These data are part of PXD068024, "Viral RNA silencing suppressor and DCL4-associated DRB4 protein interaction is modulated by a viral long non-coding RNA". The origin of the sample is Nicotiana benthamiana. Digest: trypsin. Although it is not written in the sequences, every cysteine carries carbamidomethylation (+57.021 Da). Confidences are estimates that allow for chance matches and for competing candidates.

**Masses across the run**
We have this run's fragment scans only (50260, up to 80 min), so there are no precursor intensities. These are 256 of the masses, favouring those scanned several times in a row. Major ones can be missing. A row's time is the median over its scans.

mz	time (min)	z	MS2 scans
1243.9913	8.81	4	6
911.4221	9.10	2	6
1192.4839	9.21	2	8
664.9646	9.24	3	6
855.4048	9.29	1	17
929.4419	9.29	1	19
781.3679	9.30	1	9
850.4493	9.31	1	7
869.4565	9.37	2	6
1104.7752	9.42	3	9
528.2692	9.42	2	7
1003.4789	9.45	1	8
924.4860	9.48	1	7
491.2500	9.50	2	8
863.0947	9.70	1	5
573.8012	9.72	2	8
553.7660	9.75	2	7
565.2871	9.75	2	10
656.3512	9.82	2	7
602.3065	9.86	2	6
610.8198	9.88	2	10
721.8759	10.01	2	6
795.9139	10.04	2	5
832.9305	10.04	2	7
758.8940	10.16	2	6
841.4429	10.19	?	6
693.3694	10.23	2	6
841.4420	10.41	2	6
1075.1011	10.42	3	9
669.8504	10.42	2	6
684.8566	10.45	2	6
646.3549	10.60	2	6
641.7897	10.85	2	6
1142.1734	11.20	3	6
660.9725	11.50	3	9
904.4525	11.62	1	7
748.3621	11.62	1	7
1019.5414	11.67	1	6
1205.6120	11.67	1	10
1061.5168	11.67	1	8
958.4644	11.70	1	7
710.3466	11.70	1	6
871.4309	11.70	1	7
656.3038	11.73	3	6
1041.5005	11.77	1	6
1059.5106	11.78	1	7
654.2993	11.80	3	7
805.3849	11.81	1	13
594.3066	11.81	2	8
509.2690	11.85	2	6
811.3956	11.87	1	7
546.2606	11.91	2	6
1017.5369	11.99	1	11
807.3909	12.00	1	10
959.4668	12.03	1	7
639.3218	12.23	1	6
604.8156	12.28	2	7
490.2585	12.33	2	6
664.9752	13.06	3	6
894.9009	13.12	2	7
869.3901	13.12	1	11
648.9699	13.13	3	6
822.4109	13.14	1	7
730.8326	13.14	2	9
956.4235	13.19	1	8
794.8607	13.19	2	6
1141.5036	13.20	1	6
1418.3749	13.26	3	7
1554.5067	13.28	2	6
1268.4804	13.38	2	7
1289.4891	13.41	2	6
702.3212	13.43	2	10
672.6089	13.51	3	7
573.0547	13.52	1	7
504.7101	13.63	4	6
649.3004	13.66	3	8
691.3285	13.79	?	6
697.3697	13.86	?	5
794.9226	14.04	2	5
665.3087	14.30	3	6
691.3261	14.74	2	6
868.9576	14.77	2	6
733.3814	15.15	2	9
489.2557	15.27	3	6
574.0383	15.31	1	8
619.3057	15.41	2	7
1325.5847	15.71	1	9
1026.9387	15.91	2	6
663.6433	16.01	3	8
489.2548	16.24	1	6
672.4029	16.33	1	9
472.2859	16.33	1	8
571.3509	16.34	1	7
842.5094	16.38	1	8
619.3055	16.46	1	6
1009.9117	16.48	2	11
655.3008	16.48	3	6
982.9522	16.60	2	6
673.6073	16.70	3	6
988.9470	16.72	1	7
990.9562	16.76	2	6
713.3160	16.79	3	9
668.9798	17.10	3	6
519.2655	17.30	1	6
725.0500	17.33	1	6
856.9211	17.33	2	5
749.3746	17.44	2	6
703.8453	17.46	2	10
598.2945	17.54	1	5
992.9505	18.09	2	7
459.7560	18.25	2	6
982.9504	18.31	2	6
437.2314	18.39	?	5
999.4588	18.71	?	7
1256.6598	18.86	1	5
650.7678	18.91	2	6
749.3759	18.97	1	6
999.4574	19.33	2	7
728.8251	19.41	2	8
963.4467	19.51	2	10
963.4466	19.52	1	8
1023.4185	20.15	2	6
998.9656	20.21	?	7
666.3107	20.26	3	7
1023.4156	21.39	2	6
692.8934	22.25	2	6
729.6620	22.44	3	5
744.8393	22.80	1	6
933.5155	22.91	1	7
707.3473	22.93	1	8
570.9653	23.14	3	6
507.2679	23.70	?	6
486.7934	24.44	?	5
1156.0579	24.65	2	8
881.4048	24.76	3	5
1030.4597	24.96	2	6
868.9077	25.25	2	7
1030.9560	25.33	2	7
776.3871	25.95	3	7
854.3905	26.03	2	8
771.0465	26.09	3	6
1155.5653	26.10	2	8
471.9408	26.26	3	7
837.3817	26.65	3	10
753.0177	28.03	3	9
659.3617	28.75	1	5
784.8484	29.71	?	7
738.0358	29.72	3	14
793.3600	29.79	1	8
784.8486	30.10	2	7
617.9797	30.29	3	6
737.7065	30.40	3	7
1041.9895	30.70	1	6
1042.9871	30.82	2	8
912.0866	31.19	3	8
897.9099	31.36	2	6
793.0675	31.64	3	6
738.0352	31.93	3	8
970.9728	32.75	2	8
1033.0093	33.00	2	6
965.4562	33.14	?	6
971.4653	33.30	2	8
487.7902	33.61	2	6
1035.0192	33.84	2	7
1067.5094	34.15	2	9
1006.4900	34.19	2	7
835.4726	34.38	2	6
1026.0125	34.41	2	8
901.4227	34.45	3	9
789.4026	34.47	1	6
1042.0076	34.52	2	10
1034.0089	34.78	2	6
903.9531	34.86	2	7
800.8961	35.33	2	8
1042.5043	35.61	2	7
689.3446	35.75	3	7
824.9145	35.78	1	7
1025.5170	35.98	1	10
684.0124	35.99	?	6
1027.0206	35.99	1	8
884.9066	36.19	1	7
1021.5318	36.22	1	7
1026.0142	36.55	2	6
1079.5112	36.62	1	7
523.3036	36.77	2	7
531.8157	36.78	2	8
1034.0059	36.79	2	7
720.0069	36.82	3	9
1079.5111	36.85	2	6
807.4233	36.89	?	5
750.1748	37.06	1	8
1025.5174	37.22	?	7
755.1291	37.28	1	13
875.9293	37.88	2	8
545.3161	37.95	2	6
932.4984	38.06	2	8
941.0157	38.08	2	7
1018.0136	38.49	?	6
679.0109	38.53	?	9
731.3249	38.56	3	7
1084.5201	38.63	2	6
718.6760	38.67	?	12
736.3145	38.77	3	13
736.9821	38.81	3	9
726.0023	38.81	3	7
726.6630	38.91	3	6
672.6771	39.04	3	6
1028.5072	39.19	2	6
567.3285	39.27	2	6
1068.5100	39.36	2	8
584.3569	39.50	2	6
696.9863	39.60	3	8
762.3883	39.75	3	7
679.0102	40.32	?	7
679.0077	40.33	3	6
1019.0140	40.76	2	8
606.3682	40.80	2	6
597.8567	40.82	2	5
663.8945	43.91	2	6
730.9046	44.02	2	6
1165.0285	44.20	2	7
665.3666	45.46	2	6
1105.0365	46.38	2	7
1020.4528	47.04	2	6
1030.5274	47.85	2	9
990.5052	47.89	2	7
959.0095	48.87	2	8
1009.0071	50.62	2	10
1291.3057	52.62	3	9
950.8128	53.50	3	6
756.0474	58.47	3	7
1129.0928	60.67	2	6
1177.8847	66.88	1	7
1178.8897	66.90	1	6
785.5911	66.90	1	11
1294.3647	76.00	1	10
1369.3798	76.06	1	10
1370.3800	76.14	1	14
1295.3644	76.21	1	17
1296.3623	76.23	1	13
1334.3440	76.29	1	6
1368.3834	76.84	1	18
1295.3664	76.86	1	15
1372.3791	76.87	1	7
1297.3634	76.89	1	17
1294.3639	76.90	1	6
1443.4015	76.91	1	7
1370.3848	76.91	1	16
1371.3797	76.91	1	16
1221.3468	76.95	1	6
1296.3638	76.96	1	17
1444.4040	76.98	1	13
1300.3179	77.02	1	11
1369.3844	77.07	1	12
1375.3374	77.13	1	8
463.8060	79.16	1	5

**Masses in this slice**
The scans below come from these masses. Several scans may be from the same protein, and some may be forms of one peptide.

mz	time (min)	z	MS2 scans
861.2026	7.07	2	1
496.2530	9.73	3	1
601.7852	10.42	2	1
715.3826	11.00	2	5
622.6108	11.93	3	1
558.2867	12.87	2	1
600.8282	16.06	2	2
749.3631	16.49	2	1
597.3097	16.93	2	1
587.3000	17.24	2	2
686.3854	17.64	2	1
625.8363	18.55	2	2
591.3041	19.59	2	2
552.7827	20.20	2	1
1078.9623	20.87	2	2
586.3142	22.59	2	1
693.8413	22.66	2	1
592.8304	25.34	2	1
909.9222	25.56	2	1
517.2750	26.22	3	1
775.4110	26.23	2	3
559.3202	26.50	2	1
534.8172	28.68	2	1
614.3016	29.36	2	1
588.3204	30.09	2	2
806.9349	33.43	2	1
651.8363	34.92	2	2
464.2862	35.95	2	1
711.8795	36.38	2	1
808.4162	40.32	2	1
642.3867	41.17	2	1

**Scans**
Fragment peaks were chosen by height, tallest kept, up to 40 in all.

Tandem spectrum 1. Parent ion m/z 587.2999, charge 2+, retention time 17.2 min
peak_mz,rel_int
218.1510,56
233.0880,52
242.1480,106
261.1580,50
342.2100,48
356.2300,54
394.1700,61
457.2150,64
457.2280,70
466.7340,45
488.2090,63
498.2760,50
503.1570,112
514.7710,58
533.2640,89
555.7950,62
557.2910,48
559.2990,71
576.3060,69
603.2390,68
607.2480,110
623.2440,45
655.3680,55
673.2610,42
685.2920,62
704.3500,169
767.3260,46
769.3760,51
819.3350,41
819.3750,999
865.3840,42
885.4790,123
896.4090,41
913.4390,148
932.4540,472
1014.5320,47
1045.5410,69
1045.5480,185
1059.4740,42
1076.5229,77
Matches:
- GALLDEEEVAK | almost certain
Protein: Secoisolariciresinol dehydrogenase (SCANT, O50038, Nicotiana tabacum)
Fragment ions: 218.1510 y2 | 704.3500 y6 | 819.3750 y7 | 932.4540 y8 | 466.7340 y8(2+) | 1045.5410 y9 | 242.1480 b3 | 557.2910 y5-H2O | 514.7710 y9-NH3(2+)

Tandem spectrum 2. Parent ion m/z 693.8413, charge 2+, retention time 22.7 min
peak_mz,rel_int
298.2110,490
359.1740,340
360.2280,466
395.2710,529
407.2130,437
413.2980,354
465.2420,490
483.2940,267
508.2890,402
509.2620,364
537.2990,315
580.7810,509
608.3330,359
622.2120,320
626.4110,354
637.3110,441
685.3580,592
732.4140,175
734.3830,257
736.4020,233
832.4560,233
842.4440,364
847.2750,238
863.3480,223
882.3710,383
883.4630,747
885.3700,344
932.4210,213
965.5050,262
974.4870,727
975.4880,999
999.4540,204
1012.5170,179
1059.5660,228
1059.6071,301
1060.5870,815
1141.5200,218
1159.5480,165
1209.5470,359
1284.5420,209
Matches:
- INM[Oxidation]EFQTFVNK | almost certain
Protein: FACT complex subunit (LOC104221634, A0A1U7VSZ8, Nicotiana sylvestris)
Fragment ions: 360.2280 y3 | 608.3330 y5 | 736.4020 y6 | 883.4630 y7 | 1012.5170 y8 | 1159.5480 y9 | 1141.5200 y9-H2O | 863.3480 b7-NH3

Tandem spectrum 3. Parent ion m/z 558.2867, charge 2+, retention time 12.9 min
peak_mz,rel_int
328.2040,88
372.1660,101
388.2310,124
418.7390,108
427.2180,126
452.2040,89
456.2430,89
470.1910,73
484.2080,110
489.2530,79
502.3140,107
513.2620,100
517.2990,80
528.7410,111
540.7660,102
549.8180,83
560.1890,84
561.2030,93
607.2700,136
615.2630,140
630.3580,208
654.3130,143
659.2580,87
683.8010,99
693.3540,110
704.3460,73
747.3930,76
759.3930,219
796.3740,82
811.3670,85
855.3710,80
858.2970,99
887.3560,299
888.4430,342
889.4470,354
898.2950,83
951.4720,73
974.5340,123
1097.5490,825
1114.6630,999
Matches:
- QVEEELNVR | almost certain
Protein: WPP domain-interacting tail-anchored protein 1 isoform X1 (LOC104244857, A0A1U7Y3F6, Nicotiana sylvestris)
Fragment ions: 388.2310 y3 | 630.3580 y5 | 888.4430 y7 | 615.2630 b5 | 889.4470 y7+i

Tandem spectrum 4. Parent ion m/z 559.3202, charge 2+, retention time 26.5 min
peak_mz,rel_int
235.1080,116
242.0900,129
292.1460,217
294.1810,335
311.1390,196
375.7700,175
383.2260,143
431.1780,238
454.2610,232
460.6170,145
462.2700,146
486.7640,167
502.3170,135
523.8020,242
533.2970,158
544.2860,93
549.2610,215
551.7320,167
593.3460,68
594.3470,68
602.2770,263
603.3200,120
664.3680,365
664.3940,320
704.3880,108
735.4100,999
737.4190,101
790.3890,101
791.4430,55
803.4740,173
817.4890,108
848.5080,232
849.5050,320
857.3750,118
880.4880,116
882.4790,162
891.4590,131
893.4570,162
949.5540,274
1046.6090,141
Matches:
- APTIAAAAYLR | almost certain
Protein: Citrate synthase (LOC104228294, A0A1U7WWI5, Nicotiana sylvestris)
Fragment ions: 593.3460 y5 | 664.3680 y6 | 735.4100 y7 | 848.5080 y8 | 949.5540 y9 | 1046.6090 y10 | 523.8020 y10(2+) | 383.2260 b4 | 454.2610 b5

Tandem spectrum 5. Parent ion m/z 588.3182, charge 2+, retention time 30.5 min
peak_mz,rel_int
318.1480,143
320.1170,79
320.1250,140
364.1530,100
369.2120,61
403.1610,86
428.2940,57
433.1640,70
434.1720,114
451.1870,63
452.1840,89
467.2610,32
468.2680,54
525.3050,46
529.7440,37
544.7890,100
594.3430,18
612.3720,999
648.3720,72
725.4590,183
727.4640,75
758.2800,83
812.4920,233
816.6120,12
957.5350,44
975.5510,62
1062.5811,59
Matches:
- [Acetyl]-ASYSLPSPIAK | almost certain
Protein: Secoisolariciresinol dehydrogenase (SCANT, O50038, Nicotiana tabacum)
Fragment ions: 428.2940 y4 | 612.3720 y6 | 725.4590 y7 | 812.4920 y8 | 975.5510 y9 | 1062.5811 y10 | 364.1530 b3 | 451.1870 b4 | 957.5350 y9-H2O | 433.1640 b4-H2O | 369.2120 internal SPIA

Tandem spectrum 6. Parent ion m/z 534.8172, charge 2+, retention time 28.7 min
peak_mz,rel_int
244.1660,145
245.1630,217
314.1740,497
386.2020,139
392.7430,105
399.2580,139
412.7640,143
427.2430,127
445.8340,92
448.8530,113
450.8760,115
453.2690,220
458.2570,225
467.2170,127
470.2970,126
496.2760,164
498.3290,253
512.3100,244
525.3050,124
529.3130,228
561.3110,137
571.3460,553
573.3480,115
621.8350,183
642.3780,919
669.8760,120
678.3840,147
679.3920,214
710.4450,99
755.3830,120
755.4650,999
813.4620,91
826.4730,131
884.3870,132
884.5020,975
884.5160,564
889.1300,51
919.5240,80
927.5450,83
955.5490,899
Matches:
- LAELALVDPK | almost certain
Protein: Probable transcription factor PosF21 (LOC104245383, A0A1U7YBF9, Nicotiana sylvestris)
Fragment ions: 244.1660 y2 | 458.2570 y4 | 571.3460 y5 | 642.3780 y6 | 755.4650 y7 | 884.5020 y8 | 955.5490 y9 | 314.1740 b3 | 710.4450 b7

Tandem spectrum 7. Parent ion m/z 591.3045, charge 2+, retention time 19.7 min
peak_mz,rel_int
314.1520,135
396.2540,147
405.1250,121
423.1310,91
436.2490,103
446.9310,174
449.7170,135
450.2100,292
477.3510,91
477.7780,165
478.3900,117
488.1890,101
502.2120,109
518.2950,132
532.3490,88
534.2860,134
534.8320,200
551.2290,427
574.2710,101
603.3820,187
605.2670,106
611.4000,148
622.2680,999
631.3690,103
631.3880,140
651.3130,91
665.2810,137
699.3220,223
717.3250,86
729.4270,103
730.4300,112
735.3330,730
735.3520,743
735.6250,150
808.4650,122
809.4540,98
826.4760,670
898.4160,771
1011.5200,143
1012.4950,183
Matches:
- AVLYLASDDSK | highly likely
Protein: Secoisolariciresinol dehydrogenase (SCANT, O50038, Nicotiana tabacum)
Fragment ions: 551.2290 y5 | 622.2680 y6 | 735.3520 y7 | 898.4160 y8 | 449.7170 y8(2+) | 631.3880 b6 | 405.1250 internal SDDS

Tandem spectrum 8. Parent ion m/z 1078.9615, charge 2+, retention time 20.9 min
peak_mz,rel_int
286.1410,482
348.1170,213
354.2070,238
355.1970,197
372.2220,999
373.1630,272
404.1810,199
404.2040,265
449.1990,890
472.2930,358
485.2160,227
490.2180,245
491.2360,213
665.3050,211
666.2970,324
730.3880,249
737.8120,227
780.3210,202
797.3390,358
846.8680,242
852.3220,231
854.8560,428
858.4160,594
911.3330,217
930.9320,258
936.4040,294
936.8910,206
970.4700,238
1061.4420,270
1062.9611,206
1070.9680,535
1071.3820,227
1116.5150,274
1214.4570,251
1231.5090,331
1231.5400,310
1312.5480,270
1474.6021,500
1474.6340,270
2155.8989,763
Matches:
- DVAYSFNEDEEEEEVQPK | highly likely
Protein: FACT complex subunit (LOC104221634, A0A1U7VSZ8, Nicotiana sylvestris)
Fragment ions: 372.2220 y3 | 858.4160 y7 | 1116.5150 y9 | 1231.5400 y10 | 1474.6021 y12 | 737.8120 y12(2+) | 854.8560 y14(2+) | 936.4040 y15(2+) | 286.1410 b3 | 449.1990 b4 | 797.3390 b7 | 355.1970 y3-NH3 | 665.3050 b6-H2O | 780.3210 b7-NH3

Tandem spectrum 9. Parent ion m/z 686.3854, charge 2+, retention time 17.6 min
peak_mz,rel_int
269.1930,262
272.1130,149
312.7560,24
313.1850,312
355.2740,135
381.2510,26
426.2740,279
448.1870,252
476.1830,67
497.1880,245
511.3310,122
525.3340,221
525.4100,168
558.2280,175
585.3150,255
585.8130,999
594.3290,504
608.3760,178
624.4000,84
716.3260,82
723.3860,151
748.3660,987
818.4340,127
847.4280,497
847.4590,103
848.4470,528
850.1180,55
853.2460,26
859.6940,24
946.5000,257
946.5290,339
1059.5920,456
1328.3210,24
Matches:
- ALQLVVSECKPK | highly likely
Protein: ERBB-3 BINDING PROTEIN 1 (LOC104237038, A0A1U7XEV9, Nicotiana sylvestris)
Fragment ions: 748.3660 y6 | 847.4280 y7 | 946.5000 y8 | 1059.5920 y9 | 594.3290 y10(2+) | 313.1850 b3 | 426.2740 b4 | 525.3340 b5 | 624.4000 b6 | 585.3150 y10-H2O(2+) | 585.8130 y10-NH3(2+) | 476.1830 internal VSEC

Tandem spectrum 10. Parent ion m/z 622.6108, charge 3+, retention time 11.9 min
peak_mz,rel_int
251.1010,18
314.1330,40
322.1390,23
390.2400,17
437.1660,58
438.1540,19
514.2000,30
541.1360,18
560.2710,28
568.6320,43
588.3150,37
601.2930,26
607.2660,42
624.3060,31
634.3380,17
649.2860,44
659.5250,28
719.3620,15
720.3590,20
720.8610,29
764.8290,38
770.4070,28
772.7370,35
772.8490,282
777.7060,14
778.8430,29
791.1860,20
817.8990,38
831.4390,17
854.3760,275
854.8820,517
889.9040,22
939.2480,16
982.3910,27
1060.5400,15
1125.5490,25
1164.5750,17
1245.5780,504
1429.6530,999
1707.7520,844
Matches:
- SAYDPDEIEEEQRER | highly likely
Protein: FACT complex subunit (LOC104221634, A0A1U7VSZ8, Nicotiana sylvestris)
Fragment ions: 588.3150 y4 | 1429.6530 y11 | 772.8490 y12(2+) | 1707.7520 y13 | 854.3760 y13(2+) | 889.9040 y14(2+) | 322.1390 b3 | 437.1660 b4 | 854.8820 y13(2+)+i

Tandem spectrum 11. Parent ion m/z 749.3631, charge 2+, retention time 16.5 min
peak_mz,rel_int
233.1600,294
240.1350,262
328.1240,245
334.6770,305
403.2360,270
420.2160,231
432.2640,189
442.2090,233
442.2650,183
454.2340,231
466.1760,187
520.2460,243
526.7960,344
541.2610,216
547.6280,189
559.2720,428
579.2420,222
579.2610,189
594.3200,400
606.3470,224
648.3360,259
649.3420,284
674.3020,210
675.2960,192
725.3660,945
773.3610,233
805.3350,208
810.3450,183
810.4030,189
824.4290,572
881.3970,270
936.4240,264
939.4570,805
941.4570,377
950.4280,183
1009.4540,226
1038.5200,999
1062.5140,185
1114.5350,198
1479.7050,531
Matches:
- SDEKVDVMYGNIK | almost certain
Protein: FACT complex subunit (LOC104221634, A0A1U7VSZ8, Nicotiana sylvestris)
Fragment ions: 594.3200 y5 | 725.3660 y6 | 824.4290 y7 | 939.4570 y8 | 1038.5200 y9 | 648.3360 y11(2+) | 559.2720 b5 | 674.3020 b6 | 773.3610 b7 | 541.2610 b5-H2O | 442.2650 internal KVDV | 466.1760 internal MYGN

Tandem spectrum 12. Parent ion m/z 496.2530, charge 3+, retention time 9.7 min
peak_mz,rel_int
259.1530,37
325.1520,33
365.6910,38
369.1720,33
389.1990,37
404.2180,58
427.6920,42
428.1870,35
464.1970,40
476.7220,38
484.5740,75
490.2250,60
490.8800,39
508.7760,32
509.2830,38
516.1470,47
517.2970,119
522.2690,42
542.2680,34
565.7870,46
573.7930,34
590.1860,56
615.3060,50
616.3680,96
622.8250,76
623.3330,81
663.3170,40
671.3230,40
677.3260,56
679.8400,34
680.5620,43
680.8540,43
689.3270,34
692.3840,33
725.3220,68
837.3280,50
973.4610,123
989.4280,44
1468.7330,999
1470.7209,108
Matches:
- QNVERDEVLQEK | almost certain
Protein: Uncharacterized protein LOC104223983 (LOC104223983, A0A1U7WHX5, Nicotiana sylvestris)
Fragment ions: 404.2180 y3 | 517.2970 y4 | 259.1530 y4(2+) | 616.3680 y5 | 508.7760 y8(2+) | 622.8250 y10(2+) | 679.8400 y11(2+) | 542.2680 b9(2+) | 671.3230 y11-NH3(2+) | 325.1520 b3-NH3 | 725.3220 b6-NH3 | 427.6920 b7-NH3(2+) | 476.7220 b8-H2O(2+)

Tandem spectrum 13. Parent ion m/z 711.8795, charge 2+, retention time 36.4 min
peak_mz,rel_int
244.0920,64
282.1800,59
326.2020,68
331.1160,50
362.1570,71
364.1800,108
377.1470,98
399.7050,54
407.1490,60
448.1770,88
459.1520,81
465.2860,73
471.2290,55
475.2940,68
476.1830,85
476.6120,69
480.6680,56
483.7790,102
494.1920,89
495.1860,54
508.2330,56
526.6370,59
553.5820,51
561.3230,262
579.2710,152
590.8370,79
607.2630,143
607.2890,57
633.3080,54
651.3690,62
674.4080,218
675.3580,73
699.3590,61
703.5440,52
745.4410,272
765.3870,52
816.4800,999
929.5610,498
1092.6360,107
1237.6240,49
Matches:
- AGDSYLAALSVVEK | almost certain
Protein: FACT complex subunit (LOC104221634, A0A1U7VSZ8, Nicotiana sylvestris)
Fragment ions: 561.3230 y5 | 674.4080 y6 | 745.4410 y7 | 816.4800 y8 | 929.5610 y9 | 465.2860 y9(2+) | 1092.6360 y10 | 244.0920 b3 | 494.1920 b5 | 607.2630 b6 | 476.1830 b5-H2O

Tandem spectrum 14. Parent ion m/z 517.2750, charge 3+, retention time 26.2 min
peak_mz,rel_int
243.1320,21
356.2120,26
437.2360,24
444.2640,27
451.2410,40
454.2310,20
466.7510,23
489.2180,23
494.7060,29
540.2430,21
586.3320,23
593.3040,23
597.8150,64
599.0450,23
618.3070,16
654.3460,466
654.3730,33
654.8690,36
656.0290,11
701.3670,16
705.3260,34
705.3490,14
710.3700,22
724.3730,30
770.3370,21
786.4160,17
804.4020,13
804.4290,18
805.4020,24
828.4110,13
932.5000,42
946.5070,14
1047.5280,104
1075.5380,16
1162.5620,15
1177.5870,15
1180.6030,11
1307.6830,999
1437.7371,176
Matches:
- LELFDKVNVEESK | almost certain
Protein: Co-chaperone protein p23 (LOC104245539, A0A1U7Y8M8, Nicotiana sylvestris)
Fragment ions: 705.3490 y6 | 804.4020 y7 | 932.5000 y8 | 466.7510 y8(2+) | 1047.5280 y9 | 597.8150 y10(2+) | 1307.6830 y11 | 654.3460 y11(2+) | 243.1320 b2 | 356.2120 b3 | 618.3070 b5 | 1177.5870 y10-NH3

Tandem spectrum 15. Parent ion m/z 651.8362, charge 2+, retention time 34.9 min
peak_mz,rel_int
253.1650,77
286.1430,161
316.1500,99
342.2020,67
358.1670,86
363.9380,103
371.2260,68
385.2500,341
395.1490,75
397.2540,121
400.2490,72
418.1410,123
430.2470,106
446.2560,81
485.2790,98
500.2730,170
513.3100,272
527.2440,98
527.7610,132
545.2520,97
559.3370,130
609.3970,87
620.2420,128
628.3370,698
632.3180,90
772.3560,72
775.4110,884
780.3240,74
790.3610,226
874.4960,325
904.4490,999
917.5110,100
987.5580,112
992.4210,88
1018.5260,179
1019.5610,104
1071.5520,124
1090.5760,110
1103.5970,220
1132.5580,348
Matches:
- GLDLEFDQPLR | almost certain
Protein: FACT complex subunit (LOC104221634, A0A1U7VSZ8, Nicotiana sylvestris)
Fragment ions: 385.2500 y3 | 513.3100 y4 | 628.3370 y5 | 775.4110 y6 | 904.4490 y7 | 1132.5580 y9 | 286.1430 b3 | 790.3610 b7 | 500.2730 y8-H2O(2+) | 772.3560 b7-H2O | 342.2020 internal LDL

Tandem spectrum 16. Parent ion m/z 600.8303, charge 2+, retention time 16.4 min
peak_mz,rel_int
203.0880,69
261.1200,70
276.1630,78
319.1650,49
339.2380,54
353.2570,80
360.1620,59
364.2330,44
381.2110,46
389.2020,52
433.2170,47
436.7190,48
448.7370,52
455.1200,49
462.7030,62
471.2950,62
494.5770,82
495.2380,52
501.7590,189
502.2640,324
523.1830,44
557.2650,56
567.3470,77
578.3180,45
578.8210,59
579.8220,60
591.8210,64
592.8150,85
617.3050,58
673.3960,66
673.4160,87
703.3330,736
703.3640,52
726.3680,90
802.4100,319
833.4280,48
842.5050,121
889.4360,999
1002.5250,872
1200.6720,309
Matches:
- VVLSVSNPETR | almost certain
Protein: ERBB-3 BINDING PROTEIN 1 (LOC104237038, A0A1U7XEV9, Nicotiana sylvestris)
Fragment ions: 276.1630 y2 | 502.2640 y4 | 703.3330 y6 | 802.4100 y7 | 889.4360 y8 | 1002.5250 y9 | 501.7590 y9(2+) | 567.3470 b6-H2O | 591.8210 precursor-H2O(2+)

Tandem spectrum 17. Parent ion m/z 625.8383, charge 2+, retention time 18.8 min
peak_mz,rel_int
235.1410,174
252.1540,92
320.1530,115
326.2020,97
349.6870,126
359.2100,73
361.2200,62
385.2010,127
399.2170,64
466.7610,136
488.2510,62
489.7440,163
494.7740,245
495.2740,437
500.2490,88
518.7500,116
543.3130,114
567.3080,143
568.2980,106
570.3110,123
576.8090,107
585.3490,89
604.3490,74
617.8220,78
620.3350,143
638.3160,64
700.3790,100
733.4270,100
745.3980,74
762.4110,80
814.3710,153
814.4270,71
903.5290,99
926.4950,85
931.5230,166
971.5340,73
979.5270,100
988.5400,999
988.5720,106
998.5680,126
Matches:
- VYGPTLSTAVSR | highly likely
Protein: glutathione transferase (LOC104249008, A0A1U7YNV6, Nicotiana sylvestris)
Fragment ions: 361.2200 y3 | 620.3350 y6 | 733.4270 y7 | 931.5230 y9 | 988.5400 y10 | 494.7740 y10(2+) | 567.3080 y11-H2O(2+) | 500.2490 b5-H2O | 235.1410 a2

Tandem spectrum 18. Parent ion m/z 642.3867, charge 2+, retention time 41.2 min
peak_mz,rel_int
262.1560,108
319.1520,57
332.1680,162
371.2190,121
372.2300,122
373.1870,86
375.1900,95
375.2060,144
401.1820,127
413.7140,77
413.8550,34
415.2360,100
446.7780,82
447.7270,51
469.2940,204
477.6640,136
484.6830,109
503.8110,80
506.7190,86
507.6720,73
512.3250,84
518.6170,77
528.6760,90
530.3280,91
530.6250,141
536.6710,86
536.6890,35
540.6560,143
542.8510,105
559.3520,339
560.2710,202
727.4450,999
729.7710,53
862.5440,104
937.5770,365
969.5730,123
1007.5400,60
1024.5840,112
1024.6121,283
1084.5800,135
Matches: no confident match

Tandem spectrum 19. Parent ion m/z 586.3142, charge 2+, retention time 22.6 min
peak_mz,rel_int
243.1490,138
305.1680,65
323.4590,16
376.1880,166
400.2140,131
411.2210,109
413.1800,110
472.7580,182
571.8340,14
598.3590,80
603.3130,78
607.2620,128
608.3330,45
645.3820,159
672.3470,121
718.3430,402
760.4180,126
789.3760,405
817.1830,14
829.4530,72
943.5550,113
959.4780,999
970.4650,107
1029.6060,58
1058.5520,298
Matches:
- IVGLADAVEER | almost certain
Protein: Anaphase-promoting complex subunit 1 (LOC104215933, A0A1U7VP97, Nicotiana sylvestris)
Fragment ions: 603.3130 y5 | 718.3430 y6 | 789.3760 y7 | 959.4780 y9 | 1058.5520 y10

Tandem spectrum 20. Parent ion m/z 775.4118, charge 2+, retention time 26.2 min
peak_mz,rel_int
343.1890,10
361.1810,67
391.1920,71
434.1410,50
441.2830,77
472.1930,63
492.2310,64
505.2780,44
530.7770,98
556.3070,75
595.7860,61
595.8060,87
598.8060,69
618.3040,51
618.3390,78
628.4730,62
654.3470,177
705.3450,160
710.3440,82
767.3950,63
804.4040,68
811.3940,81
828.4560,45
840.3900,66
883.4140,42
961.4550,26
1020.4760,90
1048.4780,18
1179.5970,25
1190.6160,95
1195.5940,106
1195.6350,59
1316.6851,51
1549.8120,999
Same neutral mass as scan 14, at another charge and at about the same time. The peaks in common include that scan's b5, y6, y7 and y11(2+).
Matches:
- LELFDKVNVEESK | almost certain
Protein: Co-chaperone protein p23 (LOC104245539, A0A1U7Y8M8, Nicotiana sylvestris)
Fragment ions: 492.2310 y4 | 705.3450 y6 | 804.4040 y7 | 654.3470 y11(2+) | 618.3040 b5 | 1316.6851 b11 | 710.3440 y12-NH3(2+) | 828.4560 b7-NH3 | 1549.8120 precursor | 441.2830 internal KVNV

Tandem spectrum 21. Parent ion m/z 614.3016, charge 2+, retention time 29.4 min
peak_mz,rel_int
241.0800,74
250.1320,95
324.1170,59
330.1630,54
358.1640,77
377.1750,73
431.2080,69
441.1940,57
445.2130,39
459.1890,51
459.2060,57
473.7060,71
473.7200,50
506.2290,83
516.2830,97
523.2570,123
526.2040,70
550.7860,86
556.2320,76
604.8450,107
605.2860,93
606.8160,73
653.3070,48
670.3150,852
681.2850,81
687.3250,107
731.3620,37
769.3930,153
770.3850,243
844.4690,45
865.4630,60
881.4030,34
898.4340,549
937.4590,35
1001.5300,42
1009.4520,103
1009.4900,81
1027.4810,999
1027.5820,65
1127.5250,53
Matches:
- TVEEVFNDFK | almost certain
Protein: PHD finger protein ALFIN-LIKE (LOC104243786, A0A1U7YDM0, Nicotiana sylvestris)
Fragment ions: 523.2570 y4 | 670.3150 y5 | 769.3930 y6 | 898.4340 y7 | 1027.4810 y8 | 330.1630 b3 | 459.2060 b4 | 506.2290 y4-NH3 | 881.4030 y7-NH3 | 1009.4520 y8-H2O | 441.1940 b4-H2O | 687.3250 b6-H2O | 605.2860 precursor-H2O(2+) | 358.1640 internal VEE

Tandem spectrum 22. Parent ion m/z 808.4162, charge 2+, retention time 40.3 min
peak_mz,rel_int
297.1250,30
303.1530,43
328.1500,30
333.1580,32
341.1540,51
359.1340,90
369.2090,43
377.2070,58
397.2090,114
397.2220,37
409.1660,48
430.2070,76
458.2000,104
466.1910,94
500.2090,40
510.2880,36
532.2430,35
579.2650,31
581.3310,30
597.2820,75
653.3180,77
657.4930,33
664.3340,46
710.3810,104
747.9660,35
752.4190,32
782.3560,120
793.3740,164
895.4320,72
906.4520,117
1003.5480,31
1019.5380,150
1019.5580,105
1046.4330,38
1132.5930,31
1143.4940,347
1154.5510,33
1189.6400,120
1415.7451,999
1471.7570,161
Matches:
- EAPEGILLETWTEK | almost certain
Protein: FACT complex subunit (LOC104221634, A0A1U7VSZ8, Nicotiana sylvestris)
Fragment ions: 377.2070 y3 | 664.3340 y5 | 793.3740 y6 | 906.4520 y7 | 1019.5380 y8 | 1189.6400 y10 | 1415.7451 y12 | 597.2820 b6 | 710.3810 b7 | 409.1660 b4-H2O | 466.1910 b5-H2O | 397.2090 internal PEGI

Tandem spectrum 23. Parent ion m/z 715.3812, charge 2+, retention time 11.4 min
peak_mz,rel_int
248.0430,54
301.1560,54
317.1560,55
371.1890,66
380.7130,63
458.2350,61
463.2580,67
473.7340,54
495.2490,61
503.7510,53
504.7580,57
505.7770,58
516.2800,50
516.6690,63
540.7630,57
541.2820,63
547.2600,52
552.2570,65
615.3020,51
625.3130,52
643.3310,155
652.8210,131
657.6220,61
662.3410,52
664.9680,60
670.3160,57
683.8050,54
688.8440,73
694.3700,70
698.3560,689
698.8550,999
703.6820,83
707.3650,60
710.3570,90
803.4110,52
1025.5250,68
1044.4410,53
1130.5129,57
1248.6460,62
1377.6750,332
Matches: unidentified

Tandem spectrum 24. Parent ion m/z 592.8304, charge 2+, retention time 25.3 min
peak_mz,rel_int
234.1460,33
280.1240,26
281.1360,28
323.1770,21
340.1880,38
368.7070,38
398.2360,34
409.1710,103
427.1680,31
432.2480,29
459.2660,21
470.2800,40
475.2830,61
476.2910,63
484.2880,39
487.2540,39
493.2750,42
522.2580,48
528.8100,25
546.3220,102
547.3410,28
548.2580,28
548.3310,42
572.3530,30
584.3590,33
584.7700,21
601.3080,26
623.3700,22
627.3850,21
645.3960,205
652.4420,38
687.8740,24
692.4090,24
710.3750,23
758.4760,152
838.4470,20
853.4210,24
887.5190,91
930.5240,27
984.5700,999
Matches:
- EAPELVANLTK | almost certain
Protein: FACT complex subunit (LOC104221634, A0A1U7VSZ8, Nicotiana sylvestris)
Fragment ions: 475.2830 y4 | 546.3220 y5 | 645.3960 y6 | 758.4760 y7 | 887.5190 y8 | 984.5700 y9 | 710.3750 b7 | 627.3850 y6-H2O | 280.1240 b3-H2O | 409.1710 b4-H2O | 522.2580 b5-H2O | 340.1880 internal PEL | 398.2360 internal LVAN

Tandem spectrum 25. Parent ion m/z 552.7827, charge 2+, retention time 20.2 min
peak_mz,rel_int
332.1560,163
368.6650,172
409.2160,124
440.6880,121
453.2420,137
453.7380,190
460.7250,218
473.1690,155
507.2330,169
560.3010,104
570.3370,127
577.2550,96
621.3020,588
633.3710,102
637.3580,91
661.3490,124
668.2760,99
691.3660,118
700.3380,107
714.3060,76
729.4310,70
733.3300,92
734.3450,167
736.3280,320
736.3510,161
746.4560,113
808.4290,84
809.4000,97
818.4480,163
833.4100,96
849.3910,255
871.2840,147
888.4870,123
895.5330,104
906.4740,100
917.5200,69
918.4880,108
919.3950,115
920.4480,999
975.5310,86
Matches:
- AIALDPDYAR | about even
Protein: Vacuolar protein sorting-associated protein 41 homolog (LOC104235129, A0A1U7XBU0, Nicotiana sylvestris), if the peptide is right
Fragment ions: 409.2160 y3 | 621.3020 y5 | 736.3280 y6 | 368.6650 y6(2+) | 920.4480 y8 | 460.7250 y8(2+)

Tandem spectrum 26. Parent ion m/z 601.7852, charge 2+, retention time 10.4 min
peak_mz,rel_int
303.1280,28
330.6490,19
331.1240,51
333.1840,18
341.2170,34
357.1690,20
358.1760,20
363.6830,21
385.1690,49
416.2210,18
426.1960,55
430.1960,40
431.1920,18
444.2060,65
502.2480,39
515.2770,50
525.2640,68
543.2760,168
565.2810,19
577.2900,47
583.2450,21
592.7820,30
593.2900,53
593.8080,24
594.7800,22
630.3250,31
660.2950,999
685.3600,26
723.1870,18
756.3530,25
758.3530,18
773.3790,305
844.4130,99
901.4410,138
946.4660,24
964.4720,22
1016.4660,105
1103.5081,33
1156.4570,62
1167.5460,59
Matches:
- VSDGALPDDASR | almost certain
Protein: Sucrose nonfermenting 4-like protein isoform X1 (LOC107779994, A0AC58SKT5, Nicotiana tabacum)
Fragment ions: 333.1840 y3 | 660.2950 y6 | 330.6490 y6(2+) | 773.3790 y7 | 844.4130 y8 | 901.4410 y9 | 1016.4660 y10 | 1103.5081 y11 | 430.1960 b5 | 543.2760 b6 | 431.1920 y4-NH3 | 756.3530 y7-NH3 | 525.2640 b6-H2O | 592.7820 precursor-H2O(2+) | 331.1240 internal SDGA

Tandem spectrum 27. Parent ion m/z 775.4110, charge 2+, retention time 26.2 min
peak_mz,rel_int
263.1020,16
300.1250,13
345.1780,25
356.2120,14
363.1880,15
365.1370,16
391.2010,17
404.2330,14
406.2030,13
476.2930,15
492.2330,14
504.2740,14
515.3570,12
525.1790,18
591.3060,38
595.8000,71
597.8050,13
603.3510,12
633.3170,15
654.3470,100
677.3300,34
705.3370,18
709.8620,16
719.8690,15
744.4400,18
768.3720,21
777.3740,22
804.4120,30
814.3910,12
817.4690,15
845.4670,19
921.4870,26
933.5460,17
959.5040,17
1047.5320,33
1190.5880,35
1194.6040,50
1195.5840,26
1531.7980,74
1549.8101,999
Same precursor as scan 20 and at about the same time. Shared peaks include that scan's y4, y6, y7 and y11(2+).
Matches:
- LELFDKVNVEESK | almost certain
Protein: Co-chaperone protein p23 (LOC104245539, A0A1U7Y8M8, Nicotiana sylvestris)
Fragment ions: 363.1880 y3 | 492.2330 y4 | 591.3060 y5 | 705.3370 y6 | 804.4120 y7 | 1047.5320 y9 | 1194.6040 y10 | 597.8050 y10(2+) | 654.3470 y11(2+) | 356.2120 b3 | 845.4670 b7 | 959.5040 b8 | 345.1780 y3-H2O | 709.8620 y12-H2O(2+) | 1549.8101 precursor | 391.2010 internal FDK

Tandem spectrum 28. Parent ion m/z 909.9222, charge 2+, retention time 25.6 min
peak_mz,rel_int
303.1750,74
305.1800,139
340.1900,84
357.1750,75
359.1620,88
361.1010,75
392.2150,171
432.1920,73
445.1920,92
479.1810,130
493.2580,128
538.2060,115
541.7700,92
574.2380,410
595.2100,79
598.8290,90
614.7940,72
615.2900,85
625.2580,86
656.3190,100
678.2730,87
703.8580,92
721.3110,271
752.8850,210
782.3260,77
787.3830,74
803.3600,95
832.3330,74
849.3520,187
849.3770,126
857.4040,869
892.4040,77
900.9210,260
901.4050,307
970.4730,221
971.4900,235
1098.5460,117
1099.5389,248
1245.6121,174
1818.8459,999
Matches:
- LEDSEFQLSNYTSSAK | almost certain
Protein: WPP domain-interacting tail-anchored protein 1 isoform X1 (LOC104244857, A0A1U7Y3F6, Nicotiana sylvestris)
Fragment ions: 305.1800 y3 | 392.2150 y4 | 493.2580 y5 | 656.3190 y6 | 857.4040 y8 | 970.4730 y9 | 1098.5460 y10 | 1245.6121 y11 | 445.1920 b4 | 574.2380 b5 | 721.3110 b6 | 849.3520 b7 | 614.7940 y11-NH3(2+) | 832.3330 b7-NH3 | 900.9210 precursor-H2O(2+) | 901.4050 precursor-NH3(2+) | 1818.8459 precursor | 615.2900 y11-NH3(2+)+i

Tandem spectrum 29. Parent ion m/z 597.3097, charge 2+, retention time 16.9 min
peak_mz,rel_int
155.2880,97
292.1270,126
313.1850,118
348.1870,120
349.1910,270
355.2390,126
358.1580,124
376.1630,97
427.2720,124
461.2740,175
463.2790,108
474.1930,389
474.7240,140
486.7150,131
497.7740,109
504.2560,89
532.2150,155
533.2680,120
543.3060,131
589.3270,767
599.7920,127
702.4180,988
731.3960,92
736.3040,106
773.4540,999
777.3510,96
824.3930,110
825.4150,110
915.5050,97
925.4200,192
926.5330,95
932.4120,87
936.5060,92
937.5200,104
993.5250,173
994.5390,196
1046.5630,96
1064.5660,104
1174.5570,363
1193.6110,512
Matches:
- EAGYAIQLSNK | almost certain
Protein: Rhodanese-like domain-containing protein 11, chloroplastic isoform X1 (LOC104230545, A0A1U7WWJ6, Nicotiana sylvestris)
Fragment ions: 348.1870 y3 | 461.2740 y4 | 589.3270 y5 | 702.4180 y6 | 773.4540 y7 | 936.5060 y8 | 993.5250 y9 | 1064.5660 y10 | 1046.5630 y10-H2O | 474.1930 b5-H2O | 1193.6110 precursor | 292.1270 internal AGY | 313.1850 internal AIQ

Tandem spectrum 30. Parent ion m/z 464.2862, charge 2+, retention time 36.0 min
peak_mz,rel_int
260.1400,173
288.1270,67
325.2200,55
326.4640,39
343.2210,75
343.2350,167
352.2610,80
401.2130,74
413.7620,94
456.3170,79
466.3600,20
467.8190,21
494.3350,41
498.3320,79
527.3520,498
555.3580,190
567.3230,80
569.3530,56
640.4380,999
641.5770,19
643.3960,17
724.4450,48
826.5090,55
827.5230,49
Matches:
- TWLALPVK | almost certain
Protein: ERBB-3 BINDING PROTEIN 1 (LOC104237038, A0A1U7XEV9, Nicotiana sylvestris)
Fragment ions: 343.2350 y3 | 456.3170 y4 | 527.3520 y5 | 640.4380 y6 | 826.5090 y7 | 413.7620 y7(2+) | 401.2130 b3 | 325.2200 y3-H2O | 567.3230 b5-H2O | 260.1400 a2

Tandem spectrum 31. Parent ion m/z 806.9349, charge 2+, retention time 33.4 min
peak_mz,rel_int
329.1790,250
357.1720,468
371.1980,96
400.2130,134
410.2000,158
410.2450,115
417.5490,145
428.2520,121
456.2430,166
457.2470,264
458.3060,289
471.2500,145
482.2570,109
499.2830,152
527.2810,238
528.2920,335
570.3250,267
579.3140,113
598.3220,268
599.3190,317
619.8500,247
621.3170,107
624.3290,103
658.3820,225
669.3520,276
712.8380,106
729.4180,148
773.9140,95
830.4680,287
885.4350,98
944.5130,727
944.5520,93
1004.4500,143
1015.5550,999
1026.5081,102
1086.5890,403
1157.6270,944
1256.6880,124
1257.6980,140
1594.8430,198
Matches:
- AADVVAAANTAAEVALR | almost certain
Protein: ERBB-3 BINDING PROTEIN 1 (LOC104237038, A0A1U7XEV9, Nicotiana sylvestris)
Fragment ions: 458.3060 y4 | 658.3820 y6 | 729.4180 y7 | 830.4680 y8 | 944.5130 y9 | 1015.5550 y10 | 1086.5890 y11 | 1157.6270 y12 | 579.3140 y12(2+) | 1256.6880 y13 | 357.1720 b4 | 456.2430 b5 | 527.2810 b6 | 598.3220 b7 | 669.3520 b8 | 1026.5081 b12 | 570.3250 y5-NH3 | 499.2830 y10-H2O(2+) | 619.8500 y13-H2O(2+) | 329.1790 a4 | 1257.6980 y13+i

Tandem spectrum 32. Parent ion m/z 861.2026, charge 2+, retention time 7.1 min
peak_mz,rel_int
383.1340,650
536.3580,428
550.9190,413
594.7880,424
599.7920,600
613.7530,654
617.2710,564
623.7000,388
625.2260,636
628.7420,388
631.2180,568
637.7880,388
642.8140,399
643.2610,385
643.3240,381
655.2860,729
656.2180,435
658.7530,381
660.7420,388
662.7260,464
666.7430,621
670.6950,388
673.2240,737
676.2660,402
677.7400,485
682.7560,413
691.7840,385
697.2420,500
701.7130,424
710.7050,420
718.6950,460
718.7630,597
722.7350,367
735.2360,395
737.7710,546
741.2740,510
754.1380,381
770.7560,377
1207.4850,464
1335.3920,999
Matches: not identified

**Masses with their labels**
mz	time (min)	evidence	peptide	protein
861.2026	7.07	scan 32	unassigned	-
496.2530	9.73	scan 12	QNVERDEVLQEK	Uncharacterized protein LOC104223983 (A0A1U7WHX5)
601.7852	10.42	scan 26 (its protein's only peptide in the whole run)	VSDGALPDDASR	Sucrose nonfermenting 4-like protein isoform X1 (A0AC58SKT5) (rests on one peptide)
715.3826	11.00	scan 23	unassigned	-
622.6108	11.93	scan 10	SAYDPDEIEEEQRER	FACT complex subunit (A0A1U7VSZ8)
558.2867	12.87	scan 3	QVEEELNVR	WPP domain-interacting tail-anchored protein 1 isoform X1 (A0A1U7Y3F6)
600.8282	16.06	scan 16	VVLSVSNPETR	ERBB-3 BINDING PROTEIN 1 (A0A1U7XEV9)
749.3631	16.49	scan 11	SDEKVDVMYGNIK	FACT complex subunit (A0A1U7VSZ8)
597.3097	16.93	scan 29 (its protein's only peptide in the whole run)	EAGYAIQLSNK	Rhodanese-like domain-containing protein 11, chloroplastic isoform X1 (A0A1U7WWJ6) (rests on one peptide)
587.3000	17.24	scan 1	GALLDEEEVAK	SCANT
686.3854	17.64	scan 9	ALQLVVSECKPK	ERBB-3 BINDING PROTEIN 1 (A0A1U7XEV9)
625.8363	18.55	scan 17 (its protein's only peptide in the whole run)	VYGPTLSTAVSR	glutathione transferase (A0A1U7YNV6) (rests on one peptide)
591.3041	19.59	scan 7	AVLYLASDDSK	SCANT
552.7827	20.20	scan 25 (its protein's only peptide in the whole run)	AIALDPDYAR (only a guess)	Vacuolar protein sorting-associated protein 41 homolog (A0A1U7XBU0), if the peptide is right (rests on one peptide)
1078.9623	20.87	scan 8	DVAYSFNEDEEEEEVQPK	FACT complex subunit (A0A1U7VSZ8)
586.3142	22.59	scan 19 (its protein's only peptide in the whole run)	IVGLADAVEER	Anaphase-promoting complex subunit 1 (A0A1U7VP97) (rests on one peptide)
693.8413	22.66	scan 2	INM[Oxidation]EFQTFVNK	FACT complex subunit (A0A1U7VSZ8)
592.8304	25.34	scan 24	EAPELVANLTK	FACT complex subunit (A0A1U7VSZ8)
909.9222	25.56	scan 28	LEDSEFQLSNYTSSAK	WPP domain-interacting tail-anchored protein 1 isoform X1 (A0A1U7Y3F6)
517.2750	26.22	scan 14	LELFDKVNVEESK	Co-chaperone protein p23 (A0A1U7Y8M8)
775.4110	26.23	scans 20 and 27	LELFDKVNVEESK	Co-chaperone protein p23 (A0A1U7Y8M8)
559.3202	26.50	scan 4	APTIAAAAYLR	Citrate synthase (A0A1U7WWI5)
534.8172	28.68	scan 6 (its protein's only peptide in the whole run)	LAELALVDPK	Probable transcription factor PosF21 (A0A1U7YBF9) (rests on one peptide)
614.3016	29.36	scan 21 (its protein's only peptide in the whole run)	TVEEVFNDFK	PHD finger protein ALFIN-LIKE (A0A1U7YDM0) (rests on one peptide)
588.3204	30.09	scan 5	[Acetyl]-ASYSLPSPIAK	SCANT
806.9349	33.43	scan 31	AADVVAAANTAAEVALR	ERBB-3 BINDING PROTEIN 1 (A0A1U7XEV9)
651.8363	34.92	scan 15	GLDLEFDQPLR	FACT complex subunit (A0A1U7VSZ8)
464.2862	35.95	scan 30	TWLALPVK	ERBB-3 BINDING PROTEIN 1 (A0A1U7XEV9)
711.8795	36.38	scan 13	AGDSYLAALSVVEK	FACT complex subunit (A0A1U7VSZ8)
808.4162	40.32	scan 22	EAPEGILLETWTEK	FACT complex subunit (A0A1U7VSZ8)
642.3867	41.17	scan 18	unassigned	-

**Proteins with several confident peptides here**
- Scans 1, 5 and 7: 3 peptides of Secoisolariciresinol dehydrogenase (SCANT, O50038, Nicotiana tabacum). These scans cover residues 2-12 and 227-248 of its 284 residues.
- Scans 2, 8, 10, 11, 13, 15, 22 and 24: 8 peptides of FACT complex subunit (LOC104221634, A0A1U7VSZ8, Nicotiana sylvestris). These scans cover residues 164-177, 350-374, 454-471, 716-728, 780-794, 800-810 and 822-832 of its 1057 residues.
- Scans 3 and 28: 2 peptides of WPP domain-interacting tail-anchored protein 1 isoform X1 (LOC104244857, A0A1U7Y3F6, Nicotiana sylvestris). These scans cover residues 252-260 and 356-371 of its 666 residues.
- Scans 9, 16, 30 and 31: 4 peptides of ERBB-3 BINDING PROTEIN 1 (LOC104237038, A0A1U7XEV9, Nicotiana sylvestris). These scans cover residues 32-43, 137-153, 198-208 and 351-358 of its 394 residues.